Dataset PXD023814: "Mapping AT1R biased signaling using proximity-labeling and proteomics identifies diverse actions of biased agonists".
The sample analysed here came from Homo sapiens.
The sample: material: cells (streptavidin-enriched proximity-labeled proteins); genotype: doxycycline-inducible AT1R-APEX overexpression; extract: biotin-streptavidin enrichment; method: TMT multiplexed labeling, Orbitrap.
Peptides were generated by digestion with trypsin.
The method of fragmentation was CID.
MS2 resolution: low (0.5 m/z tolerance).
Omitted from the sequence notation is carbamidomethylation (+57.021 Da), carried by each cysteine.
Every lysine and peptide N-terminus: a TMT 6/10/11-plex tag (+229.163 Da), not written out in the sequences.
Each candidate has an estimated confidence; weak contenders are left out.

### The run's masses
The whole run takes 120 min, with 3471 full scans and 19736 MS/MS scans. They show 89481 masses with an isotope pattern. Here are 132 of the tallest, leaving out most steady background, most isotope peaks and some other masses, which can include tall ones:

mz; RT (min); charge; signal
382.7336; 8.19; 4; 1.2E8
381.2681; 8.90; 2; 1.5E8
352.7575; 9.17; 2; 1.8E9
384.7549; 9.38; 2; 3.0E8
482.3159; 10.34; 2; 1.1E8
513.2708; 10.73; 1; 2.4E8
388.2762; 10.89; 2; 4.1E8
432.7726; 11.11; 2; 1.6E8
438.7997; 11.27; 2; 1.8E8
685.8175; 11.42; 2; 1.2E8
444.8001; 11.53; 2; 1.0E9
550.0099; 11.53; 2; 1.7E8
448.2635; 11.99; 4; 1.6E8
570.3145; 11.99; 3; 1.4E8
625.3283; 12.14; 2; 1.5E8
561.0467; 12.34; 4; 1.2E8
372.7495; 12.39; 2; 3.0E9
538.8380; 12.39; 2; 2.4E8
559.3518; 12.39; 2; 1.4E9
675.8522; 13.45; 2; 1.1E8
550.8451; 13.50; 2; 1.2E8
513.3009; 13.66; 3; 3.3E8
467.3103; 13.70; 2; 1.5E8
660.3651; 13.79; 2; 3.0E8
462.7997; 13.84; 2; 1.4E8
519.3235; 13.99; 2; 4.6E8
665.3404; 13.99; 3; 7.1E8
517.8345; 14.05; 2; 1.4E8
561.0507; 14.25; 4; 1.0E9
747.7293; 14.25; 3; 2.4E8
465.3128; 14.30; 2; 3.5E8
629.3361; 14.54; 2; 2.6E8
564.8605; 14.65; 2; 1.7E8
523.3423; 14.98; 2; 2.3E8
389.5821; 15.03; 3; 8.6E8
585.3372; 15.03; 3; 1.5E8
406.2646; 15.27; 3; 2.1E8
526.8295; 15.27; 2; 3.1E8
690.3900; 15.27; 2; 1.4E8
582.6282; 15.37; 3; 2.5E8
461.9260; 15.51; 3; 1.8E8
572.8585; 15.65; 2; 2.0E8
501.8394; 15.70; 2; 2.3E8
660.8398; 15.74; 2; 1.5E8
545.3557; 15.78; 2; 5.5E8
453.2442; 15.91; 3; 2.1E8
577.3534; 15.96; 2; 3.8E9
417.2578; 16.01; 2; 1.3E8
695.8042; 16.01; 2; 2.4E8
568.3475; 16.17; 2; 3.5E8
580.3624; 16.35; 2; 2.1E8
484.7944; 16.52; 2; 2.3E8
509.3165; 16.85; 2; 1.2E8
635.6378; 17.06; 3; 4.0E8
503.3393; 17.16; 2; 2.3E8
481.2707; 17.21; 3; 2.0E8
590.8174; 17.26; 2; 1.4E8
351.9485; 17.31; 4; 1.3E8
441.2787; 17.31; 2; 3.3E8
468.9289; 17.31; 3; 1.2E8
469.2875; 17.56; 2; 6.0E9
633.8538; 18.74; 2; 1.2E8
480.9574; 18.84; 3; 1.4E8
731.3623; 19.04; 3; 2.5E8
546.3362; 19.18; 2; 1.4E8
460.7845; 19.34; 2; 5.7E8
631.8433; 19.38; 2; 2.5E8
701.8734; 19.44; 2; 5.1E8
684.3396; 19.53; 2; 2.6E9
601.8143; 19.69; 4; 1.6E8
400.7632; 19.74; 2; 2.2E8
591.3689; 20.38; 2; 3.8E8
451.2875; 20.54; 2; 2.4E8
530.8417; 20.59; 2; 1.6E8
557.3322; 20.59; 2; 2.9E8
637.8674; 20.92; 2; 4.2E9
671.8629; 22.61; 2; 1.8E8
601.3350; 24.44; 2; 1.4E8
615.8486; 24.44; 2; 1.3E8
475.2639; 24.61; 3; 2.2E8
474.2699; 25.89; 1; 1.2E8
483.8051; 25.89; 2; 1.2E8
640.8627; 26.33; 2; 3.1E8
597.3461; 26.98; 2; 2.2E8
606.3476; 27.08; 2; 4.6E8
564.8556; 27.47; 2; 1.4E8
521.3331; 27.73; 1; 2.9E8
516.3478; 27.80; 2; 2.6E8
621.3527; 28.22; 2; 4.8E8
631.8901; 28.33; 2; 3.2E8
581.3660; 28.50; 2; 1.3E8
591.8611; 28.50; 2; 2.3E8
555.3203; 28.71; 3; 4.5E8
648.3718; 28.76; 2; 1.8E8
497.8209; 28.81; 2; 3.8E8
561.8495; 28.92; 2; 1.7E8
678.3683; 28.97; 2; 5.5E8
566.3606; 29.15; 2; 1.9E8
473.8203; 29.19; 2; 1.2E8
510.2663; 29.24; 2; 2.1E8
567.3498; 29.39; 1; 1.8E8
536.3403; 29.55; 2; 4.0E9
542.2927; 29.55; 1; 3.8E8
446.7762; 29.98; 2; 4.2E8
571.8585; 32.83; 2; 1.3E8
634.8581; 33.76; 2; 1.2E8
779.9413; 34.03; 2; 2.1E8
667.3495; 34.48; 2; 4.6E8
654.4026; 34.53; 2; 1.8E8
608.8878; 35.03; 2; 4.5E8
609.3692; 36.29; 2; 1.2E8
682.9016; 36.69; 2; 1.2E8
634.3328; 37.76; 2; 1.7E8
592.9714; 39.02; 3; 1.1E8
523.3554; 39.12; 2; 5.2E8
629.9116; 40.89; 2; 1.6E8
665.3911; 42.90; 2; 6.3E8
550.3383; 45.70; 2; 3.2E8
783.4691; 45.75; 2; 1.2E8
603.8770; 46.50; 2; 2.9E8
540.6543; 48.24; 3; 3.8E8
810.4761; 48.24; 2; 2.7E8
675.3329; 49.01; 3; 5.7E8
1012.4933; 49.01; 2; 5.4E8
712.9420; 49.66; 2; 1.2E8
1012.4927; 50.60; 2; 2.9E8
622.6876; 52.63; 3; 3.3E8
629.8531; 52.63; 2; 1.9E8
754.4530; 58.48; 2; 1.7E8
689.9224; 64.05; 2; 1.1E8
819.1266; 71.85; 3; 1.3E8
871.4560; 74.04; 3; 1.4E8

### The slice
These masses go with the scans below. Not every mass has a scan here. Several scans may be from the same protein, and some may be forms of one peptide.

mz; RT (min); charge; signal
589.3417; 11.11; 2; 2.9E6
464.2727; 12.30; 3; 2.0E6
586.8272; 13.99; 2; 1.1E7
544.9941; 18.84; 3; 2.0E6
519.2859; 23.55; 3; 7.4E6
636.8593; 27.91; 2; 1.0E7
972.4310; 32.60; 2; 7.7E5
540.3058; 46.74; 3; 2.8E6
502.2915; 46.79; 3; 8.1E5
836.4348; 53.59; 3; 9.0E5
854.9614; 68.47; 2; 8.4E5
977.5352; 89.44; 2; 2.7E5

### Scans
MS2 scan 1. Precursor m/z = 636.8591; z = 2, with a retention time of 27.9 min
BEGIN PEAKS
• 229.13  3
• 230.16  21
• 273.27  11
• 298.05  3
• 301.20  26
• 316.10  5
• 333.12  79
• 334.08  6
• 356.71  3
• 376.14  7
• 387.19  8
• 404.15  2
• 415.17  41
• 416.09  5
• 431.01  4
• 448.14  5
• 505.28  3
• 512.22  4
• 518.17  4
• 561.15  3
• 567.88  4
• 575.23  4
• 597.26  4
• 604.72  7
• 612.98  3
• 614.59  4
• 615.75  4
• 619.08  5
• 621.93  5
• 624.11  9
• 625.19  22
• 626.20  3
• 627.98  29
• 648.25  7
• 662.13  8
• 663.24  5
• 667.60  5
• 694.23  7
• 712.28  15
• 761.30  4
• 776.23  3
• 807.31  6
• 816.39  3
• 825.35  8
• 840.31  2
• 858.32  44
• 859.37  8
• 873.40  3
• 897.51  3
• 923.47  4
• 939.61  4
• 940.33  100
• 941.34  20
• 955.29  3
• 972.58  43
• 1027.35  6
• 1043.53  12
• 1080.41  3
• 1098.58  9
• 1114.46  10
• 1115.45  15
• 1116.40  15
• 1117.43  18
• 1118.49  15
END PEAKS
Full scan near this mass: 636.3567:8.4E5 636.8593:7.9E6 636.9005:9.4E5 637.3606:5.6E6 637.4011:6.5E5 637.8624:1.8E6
Fragment matches: 229.13 = y2-NH3, 273.27 = a1, 301.20 = b1, 333.12 = y3, 387.19 = a2, 415.17 = b2, 416.09 = b2 isotope, 448.14 = y4, 512.22 = b3, 561.15 = y5, 597.26 = a4, 625.19 = b4, 626.20 = b4 isotope, 627.98 = precursor-H2O++, 648.25 = y6, 694.23 = b5-H2O, 712.28 = b5, 761.30 = y7, 807.31 = b6-H2O, 825.35 = b6, 840.31 = y8-H2O, 858.32 = y8, 859.37 = y8 isotope, 923.47 = b7-NH3, 940.33 = b7, 941.34 = b7 isotope, 972.58 = y9, 1027.35 = b8, 1080.41 = b9-H2O, 1098.58 = b9
Candidates: {"ANPLSLDSAR": "99%"}
Source protein: Insulin receptor substrate 4 (IRS4, O14654)

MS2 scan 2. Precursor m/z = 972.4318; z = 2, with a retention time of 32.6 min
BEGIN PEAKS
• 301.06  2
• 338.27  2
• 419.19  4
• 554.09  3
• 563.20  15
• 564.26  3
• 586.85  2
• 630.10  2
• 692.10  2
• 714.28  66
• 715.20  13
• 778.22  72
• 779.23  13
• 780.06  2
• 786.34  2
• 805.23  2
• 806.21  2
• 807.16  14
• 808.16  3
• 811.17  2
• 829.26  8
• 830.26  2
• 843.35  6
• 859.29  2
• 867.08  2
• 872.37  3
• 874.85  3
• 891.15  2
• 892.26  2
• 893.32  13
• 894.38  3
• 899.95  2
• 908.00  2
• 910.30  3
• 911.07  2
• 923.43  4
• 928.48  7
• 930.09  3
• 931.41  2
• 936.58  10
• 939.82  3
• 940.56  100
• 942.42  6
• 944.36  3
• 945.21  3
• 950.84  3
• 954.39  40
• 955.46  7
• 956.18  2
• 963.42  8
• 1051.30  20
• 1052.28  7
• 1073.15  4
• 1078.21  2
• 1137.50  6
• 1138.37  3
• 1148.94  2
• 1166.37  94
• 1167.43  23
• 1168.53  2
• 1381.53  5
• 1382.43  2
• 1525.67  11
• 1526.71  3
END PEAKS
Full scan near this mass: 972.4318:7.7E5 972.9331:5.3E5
Fragment matches: 419.19 = y3, 563.20 = b3, 564.26 = b3 isotope, 692.10 = b4, 778.22 = y6, 807.16 = b5, 808.16 = b5 isotope, 893.32 = y7, 894.38 = y7 isotope, 936.58 = b6, 963.42 = precursor-H2O++, 1051.30 = b7, 1052.28 = b7 isotope, 1137.50 = y9, 1166.37 = b8, 1167.43 = b8 isotope, 1381.53 = y11, 1382.43 = y11 isotope, 1525.67 = b11, 1526.71 = b11 isotope
Candidates: {"AFDEDEDDPYVPM[+15.9949]R": "99%"}
Source protein: Insulin receptor substrate 4 (IRS4, O14654)

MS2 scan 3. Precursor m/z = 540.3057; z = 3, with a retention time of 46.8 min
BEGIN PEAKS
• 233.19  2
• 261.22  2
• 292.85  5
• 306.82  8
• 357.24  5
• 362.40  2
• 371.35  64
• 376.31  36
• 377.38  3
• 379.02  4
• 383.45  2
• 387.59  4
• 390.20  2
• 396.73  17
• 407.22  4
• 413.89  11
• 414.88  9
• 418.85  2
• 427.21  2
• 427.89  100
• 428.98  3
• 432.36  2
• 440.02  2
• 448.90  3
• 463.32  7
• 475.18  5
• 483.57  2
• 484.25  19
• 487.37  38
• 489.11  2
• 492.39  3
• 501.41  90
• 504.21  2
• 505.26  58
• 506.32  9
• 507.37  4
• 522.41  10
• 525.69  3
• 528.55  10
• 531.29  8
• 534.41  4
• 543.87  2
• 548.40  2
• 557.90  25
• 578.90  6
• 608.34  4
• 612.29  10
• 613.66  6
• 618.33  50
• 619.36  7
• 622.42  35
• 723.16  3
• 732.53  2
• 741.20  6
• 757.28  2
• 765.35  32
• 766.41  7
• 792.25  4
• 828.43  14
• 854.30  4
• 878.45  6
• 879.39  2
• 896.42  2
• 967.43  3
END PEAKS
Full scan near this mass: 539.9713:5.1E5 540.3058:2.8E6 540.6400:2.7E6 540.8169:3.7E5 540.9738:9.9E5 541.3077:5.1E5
Fragment matches: 306.82 = b3++, 371.35 = b4++, 376.31 = y1, 377.38 = y1 isotope, 427.89 = b5++, 475.18 = b2, 501.41 = b6++, 505.26 = y2, 506.32 = y2 isotope, 557.90 = b7++, 612.29 = b3, 618.33 = y3, 619.36 = y3 isotope, 622.42 = b8++, 765.35 = y4, 766.41 = y4 isotope, 854.30 = b5, 878.45 = y5, 879.39 = y5 isotope
Candidates: {"NMHELFLEK": "99%"}
Source protein: Insulin receptor substrate 4 (IRS4, O14654)

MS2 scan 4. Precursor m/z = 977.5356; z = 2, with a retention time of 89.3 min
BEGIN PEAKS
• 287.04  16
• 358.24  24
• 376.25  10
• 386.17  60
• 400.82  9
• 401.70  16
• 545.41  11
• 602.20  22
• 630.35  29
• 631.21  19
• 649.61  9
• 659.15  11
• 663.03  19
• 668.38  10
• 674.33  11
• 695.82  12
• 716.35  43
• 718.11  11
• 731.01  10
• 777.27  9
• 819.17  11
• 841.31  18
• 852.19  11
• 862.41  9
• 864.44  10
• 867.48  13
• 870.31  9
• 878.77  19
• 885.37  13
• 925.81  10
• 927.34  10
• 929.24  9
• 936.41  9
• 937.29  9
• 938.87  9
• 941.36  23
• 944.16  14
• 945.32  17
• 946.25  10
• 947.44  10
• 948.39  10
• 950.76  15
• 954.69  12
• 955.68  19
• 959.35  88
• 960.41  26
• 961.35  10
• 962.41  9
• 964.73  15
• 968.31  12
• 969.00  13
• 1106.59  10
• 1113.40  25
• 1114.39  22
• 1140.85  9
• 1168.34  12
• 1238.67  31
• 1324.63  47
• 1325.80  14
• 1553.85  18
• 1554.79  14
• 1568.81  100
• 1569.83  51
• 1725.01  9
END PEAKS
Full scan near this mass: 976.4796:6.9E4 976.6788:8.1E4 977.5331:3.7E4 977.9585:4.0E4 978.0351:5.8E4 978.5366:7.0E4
Fragment matches: 287.04 = b1, 358.24 = a2, 386.17 = b2, 602.20 = a4, 630.35 = b4, 663.03 = y12++, 716.35 = y6, 841.31 = b6, 927.34 = y8-H2O, 945.32 = y8, 946.25 = y8 isotope, 968.31 = precursor-H2O++, 1106.59 = b9-NH3, 1113.40 = y10, 1114.39 = y10 isotope, 1238.67 = b10, 1324.63 = y12, 1325.80 = y12 isotope, 1553.85 = b13, 1554.79 = b13 isotope, 1568.81 = y14, 1569.83 = y14 isotope
Candidates: {"GVPFPNPANDLSDLLR": "99%"}
Source protein: Insulin receptor substrate 4 (IRS4, O14654)

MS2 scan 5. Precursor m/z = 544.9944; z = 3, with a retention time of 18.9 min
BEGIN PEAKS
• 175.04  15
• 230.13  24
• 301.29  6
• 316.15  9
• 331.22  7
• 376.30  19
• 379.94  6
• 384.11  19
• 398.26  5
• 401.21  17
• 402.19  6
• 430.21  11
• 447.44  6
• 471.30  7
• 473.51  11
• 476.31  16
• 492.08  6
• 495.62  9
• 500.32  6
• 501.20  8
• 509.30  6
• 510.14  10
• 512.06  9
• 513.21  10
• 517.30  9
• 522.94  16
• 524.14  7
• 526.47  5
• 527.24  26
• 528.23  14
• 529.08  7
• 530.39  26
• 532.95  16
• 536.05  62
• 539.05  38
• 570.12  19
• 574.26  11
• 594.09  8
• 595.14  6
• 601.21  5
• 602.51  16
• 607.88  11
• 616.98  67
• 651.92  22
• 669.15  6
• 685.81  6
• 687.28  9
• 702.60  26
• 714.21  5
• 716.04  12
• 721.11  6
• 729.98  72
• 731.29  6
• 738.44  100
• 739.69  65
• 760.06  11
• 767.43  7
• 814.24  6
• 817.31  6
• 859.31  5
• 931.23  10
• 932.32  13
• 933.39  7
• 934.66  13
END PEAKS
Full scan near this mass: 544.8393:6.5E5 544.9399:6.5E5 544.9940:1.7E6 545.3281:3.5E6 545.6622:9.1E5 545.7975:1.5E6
Fragment matches: 175.04 = y1, 331.22 = b1, 384.11 = y3-NH3, 401.21 = y3, 430.21 = b2 or y5++, 530.39 = y7++, 539.05 = precursor-H2O+++, 574.26 = b4, 602.51 = y9++, 607.88 = b8-H2O++, 616.98 = b8++, 651.92 = y10++, 687.28 = b5, 729.98 = b10++, 859.31 = y5
Candidates: {"TVGSLSTKPER": "99%"}
Source protein: Phosphatidylinositol 4-phosphate 5-kinase type-1 alpha (PIP5K1A, Q99755)

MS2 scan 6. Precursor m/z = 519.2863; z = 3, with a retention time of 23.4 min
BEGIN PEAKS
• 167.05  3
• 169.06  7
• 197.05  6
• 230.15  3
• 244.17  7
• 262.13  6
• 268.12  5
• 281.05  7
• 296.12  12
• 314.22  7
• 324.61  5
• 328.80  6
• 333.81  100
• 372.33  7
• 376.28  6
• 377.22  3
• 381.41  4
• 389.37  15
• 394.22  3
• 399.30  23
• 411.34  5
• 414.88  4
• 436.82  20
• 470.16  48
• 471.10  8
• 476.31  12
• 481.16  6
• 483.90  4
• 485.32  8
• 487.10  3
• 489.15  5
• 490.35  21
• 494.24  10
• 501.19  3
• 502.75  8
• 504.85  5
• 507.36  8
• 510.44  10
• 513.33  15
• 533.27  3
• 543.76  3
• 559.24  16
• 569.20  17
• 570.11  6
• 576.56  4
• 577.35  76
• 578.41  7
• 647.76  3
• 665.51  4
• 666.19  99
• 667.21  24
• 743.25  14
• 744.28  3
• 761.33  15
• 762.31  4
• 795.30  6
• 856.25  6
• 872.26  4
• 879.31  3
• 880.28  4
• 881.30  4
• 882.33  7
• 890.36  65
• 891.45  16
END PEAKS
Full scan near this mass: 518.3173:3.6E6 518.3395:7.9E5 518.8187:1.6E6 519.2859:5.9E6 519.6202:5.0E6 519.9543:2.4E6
Fragment matches: 262.13 = y2, 333.81 = y6++, 399.30 = y3, 436.82 = b6-H2O++, 470.16 = y4, 471.10 = y4 isotope, 476.31 = b2, 490.35 = y9++, 494.24 = b7++, 513.33 = precursor-H2O+++, 543.76 = b8++, 559.24 = b3-H2O, 569.20 = y5, 570.11 = y5 isotope, 577.35 = b3, 578.41 = b3 isotope, 647.76 = b10++, 666.19 = y6, 667.21 = y6 isotope, 743.25 = b5-H2O, 744.28 = b5-H2O isotope, 761.33 = b5, 762.31 = b5 isotope, 795.30 = y7, 882.33 = y8, 890.36 = b6, 891.45 = b6 isotope
Candidates: {"FVTPSEPVAHSR": "99%"}
Source protein: Insulin receptor substrate 4 (IRS4, O14654)

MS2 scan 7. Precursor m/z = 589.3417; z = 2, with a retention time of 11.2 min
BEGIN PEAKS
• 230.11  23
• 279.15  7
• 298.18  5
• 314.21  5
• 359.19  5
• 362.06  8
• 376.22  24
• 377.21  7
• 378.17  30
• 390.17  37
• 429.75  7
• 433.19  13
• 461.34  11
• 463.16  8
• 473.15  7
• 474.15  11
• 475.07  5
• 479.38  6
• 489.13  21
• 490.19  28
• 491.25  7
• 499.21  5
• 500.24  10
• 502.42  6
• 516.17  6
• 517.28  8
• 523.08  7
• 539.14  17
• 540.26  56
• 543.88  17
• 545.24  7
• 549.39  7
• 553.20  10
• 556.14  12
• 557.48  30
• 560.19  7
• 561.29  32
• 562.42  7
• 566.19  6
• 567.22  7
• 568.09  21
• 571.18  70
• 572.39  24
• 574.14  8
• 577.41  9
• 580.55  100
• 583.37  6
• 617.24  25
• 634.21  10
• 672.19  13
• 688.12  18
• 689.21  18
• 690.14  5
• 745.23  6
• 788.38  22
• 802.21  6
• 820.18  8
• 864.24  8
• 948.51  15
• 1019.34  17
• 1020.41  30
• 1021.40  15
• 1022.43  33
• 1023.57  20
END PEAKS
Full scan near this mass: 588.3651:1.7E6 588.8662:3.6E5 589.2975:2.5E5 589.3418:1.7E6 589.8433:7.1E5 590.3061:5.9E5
Fragment matches: 359.19 = y1-NH3, 362.06 = a1, 376.22 = y1, 377.21 = y1 isotope, 390.17 = b1, 433.19 = y2, 473.15 = y3-NH3, 489.13 = b2, 490.19 = y3, 491.25 = y3 isotope, 561.29 = y4, 562.42 = y4 isotope, 580.55 = precursor-H2O++, 617.24 = b3, 745.23 = b5, 788.38 = y6, 802.21 = b6
Candidates: {"CVQAGGK": "99%"}
Source protein: Phosphatidylinositol 4-phosphate 5-kinase type-1 alpha (PIP5K1A, Q99755)

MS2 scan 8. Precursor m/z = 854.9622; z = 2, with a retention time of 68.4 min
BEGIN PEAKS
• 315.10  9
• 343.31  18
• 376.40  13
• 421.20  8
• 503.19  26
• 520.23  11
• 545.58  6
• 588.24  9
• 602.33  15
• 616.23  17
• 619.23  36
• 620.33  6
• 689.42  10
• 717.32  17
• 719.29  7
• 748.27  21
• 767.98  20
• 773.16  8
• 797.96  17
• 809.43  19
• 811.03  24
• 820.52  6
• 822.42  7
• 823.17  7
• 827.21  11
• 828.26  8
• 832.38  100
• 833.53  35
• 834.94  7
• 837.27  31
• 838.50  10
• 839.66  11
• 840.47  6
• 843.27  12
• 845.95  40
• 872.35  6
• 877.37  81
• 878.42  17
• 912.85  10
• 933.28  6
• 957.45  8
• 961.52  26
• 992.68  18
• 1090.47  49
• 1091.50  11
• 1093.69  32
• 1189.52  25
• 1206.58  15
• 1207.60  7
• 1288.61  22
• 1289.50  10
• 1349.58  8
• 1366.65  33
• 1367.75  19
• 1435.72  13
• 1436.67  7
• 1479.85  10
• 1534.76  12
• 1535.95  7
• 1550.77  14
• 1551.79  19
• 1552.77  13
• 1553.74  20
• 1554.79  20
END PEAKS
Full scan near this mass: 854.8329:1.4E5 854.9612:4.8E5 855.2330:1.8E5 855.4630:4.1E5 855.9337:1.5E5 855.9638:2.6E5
Fragment matches: 315.10 = a1, 343.31 = b1, 421.20 = y3, 503.19 = b2, 520.23 = y4, 588.24 = a3, 602.33 = y5-NH3, 616.23 = b3, 619.23 = y5, 620.33 = y5 isotope, 689.42 = a4, 717.32 = b4, 748.27 = y6, 832.38 = b5, 833.53 = b5 isotope, 845.95 = precursor-H2O++, 877.37 = y7, 878.42 = y7 isotope, 961.52 = b6, 992.68 = y8, 1090.47 = b7, 1091.50 = b7 isotope, 1093.69 = y9, 1189.52 = b8, 1206.58 = y10, 1207.60 = y10 isotope, 1288.61 = b9, 1289.50 = b9 isotope, 1349.58 = y11-NH3, 1366.65 = y11, 1367.75 = y11 isotope, 1435.72 = b10, 1436.67 = b10 isotope, 1534.76 = b11, 1535.95 = b11 isotope
Candidates: {"LCLTDEEVVFVR": "99%"}
Source protein: Insulin receptor substrate 4 (IRS4, O14654)

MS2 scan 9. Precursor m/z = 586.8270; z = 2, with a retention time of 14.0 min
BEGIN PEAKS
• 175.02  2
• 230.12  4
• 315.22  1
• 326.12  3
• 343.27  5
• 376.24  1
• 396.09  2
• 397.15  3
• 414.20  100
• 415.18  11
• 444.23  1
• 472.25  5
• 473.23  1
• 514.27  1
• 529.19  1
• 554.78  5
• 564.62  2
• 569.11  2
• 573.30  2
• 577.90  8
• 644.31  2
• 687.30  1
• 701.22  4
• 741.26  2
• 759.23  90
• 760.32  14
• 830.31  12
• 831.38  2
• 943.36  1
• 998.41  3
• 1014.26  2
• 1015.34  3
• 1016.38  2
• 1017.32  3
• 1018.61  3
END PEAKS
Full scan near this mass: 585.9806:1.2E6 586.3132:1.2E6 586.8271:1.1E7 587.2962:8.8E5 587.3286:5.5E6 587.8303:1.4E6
Fragment matches: 175.02 = y1, 315.22 = a1, 326.12 = y3-NH3, 396.09 = y4-H2O, 397.15 = y4-NH3, 414.20 = y4, 415.18 = y4 isotope, 444.23 = a2, 472.25 = b2, 473.23 = b2 isotope, 573.30 = b3, 577.90 = precursor-H2O++, 644.31 = b4, 701.22 = y7, 759.23 = b5, 760.32 = b5 isotope, 830.31 = y8, 831.38 = y8 isotope, 998.41 = b8
Candidates: {"LETADAPAR": "99%"}
Source protein: Insulin receptor substrate 4 (IRS4, O14654)

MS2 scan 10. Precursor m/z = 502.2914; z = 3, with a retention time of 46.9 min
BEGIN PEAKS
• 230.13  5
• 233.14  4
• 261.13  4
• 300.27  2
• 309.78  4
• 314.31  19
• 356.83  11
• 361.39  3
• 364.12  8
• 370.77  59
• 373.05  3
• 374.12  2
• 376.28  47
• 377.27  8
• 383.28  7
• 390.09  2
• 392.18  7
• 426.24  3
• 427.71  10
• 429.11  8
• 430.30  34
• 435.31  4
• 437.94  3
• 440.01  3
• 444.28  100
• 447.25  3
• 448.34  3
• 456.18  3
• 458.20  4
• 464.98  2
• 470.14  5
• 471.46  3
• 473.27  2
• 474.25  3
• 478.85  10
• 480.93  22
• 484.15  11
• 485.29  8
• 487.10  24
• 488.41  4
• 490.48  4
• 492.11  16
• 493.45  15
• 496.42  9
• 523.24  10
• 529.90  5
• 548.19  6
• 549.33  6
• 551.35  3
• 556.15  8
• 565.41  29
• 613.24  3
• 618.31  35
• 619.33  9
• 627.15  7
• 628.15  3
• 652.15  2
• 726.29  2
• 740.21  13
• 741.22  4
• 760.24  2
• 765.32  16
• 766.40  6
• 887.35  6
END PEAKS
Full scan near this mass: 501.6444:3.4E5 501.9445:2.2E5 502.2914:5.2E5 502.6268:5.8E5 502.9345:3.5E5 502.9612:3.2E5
Compared with scan 3, the neutral mass is about 114.04 Da lighter. Recurring here: scan 3's y1, y3 and y4. Shifted by that mass, divided by the ion's charge: scan 3's b4++ to 314.31 (b3++ here), b5 to 740.21 (b4 here), b5++ to 370.77 (b4++ here), b6++ to 444.28 (b5++ here), b8++ to 565.41 (b7++ here).
Fragment matches: 314.31 = b3++, 370.77 = b4++, 376.28 = y1, 377.27 = y1 isotope, 383.28 = y4++, 444.28 = b5++, 470.14 = a2, 487.10 = y2-H2O, 496.42 = precursor-H2O+++, 565.41 = b7++, 618.31 = y3, 619.33 = y3 isotope, 627.15 = b3, 628.15 = b3 isotope, 740.21 = b4, 741.22 = b4 isotope, 765.32 = y4, 766.40 = y4 isotope, 887.35 = b5
Candidates: {"MHELFLEK": "95%"}
Source protein: Insulin receptor substrate 4 (IRS4, O14654)

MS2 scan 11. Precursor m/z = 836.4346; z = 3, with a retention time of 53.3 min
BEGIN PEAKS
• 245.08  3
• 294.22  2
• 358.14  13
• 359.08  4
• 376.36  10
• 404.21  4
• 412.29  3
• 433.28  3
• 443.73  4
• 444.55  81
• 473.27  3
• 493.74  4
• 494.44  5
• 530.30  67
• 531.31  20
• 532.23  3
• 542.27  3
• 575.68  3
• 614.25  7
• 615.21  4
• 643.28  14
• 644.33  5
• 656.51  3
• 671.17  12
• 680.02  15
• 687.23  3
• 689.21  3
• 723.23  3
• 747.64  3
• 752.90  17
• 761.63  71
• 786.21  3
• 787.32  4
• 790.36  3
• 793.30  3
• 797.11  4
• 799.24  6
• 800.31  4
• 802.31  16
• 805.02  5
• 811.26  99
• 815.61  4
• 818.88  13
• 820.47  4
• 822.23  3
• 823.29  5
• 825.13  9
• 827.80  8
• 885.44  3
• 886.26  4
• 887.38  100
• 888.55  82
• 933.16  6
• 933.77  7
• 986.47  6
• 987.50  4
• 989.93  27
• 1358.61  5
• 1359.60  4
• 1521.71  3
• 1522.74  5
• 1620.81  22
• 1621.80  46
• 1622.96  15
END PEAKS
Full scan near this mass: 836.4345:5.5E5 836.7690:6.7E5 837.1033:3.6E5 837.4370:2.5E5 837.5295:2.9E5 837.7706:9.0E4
Fragment matches: 358.14 = y1-H2O, 376.36 = y1, 404.21 = b2, 433.28 = y2, 444.55 = y6++, 473.27 = a3, 493.74 = y7++, 530.30 = y3, 531.31 = y3 isotope, 614.25 = b4, 643.28 = y4, 644.33 = y4 isotope, 671.17 = b5, 680.02 = b11++, 761.63 = b12++, 790.36 = y5, 799.24 = b6, 800.31 = b6 isotope, 802.31 = b13-H2O++ or b13-NH3++, 811.26 = b13++, 887.38 = y6, 986.47 = y7, 987.50 = y7 isotope, 989.93 = b16++, 1358.61 = b11, 1359.60 = b11 isotope, 1521.71 = b12, 1620.81 = b13
Candidates: {"SSPLGQNDNSEYVPM[+15.9949]LPGK": "99%"}
Source protein: Insulin receptor substrate 4 (IRS4, O14654)

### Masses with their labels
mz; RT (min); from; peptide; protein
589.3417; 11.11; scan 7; CVQAGGK; PIP5K1A
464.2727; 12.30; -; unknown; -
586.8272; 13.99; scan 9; LETADAPAR; IRS4
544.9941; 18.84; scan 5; TVGSLSTKPER; PIP5K1A
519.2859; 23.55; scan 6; FVTPSEPVAHSR; IRS4
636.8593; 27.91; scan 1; ANPLSLDSAR; IRS4
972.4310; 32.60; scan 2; AFDEDEDDPYVPM[+15.9949]R; IRS4
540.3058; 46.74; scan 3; NMHELFLEK; IRS4
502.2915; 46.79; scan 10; MHELFLEK; IRS4
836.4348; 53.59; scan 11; SSPLGQNDNSEYVPM[+15.9949]LPGK; IRS4
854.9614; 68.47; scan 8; LCLTDEEVVFVR; IRS4
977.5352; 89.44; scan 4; GVPFPNPANDLSDLLR; IRS4

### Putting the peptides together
- Scans 1, 2, 3, 4, 6, 8, 9, 10 and 11: 9 peptides of Insulin receptor substrate 4 (IRS4, O14654). These scans cover residues 100-108, 256-267, 319-327, 399-410, 691-704, 817-835, 965-980 and 985-994 of its 1257 residues.
- Scans 5 and 7: 2 peptides of Phosphatidylinositol 4-phosphate 5-kinase type-1 alpha (PIP5K1A, Q99755). These scans cover residues 96-106 and 231-237 of its 562 residues.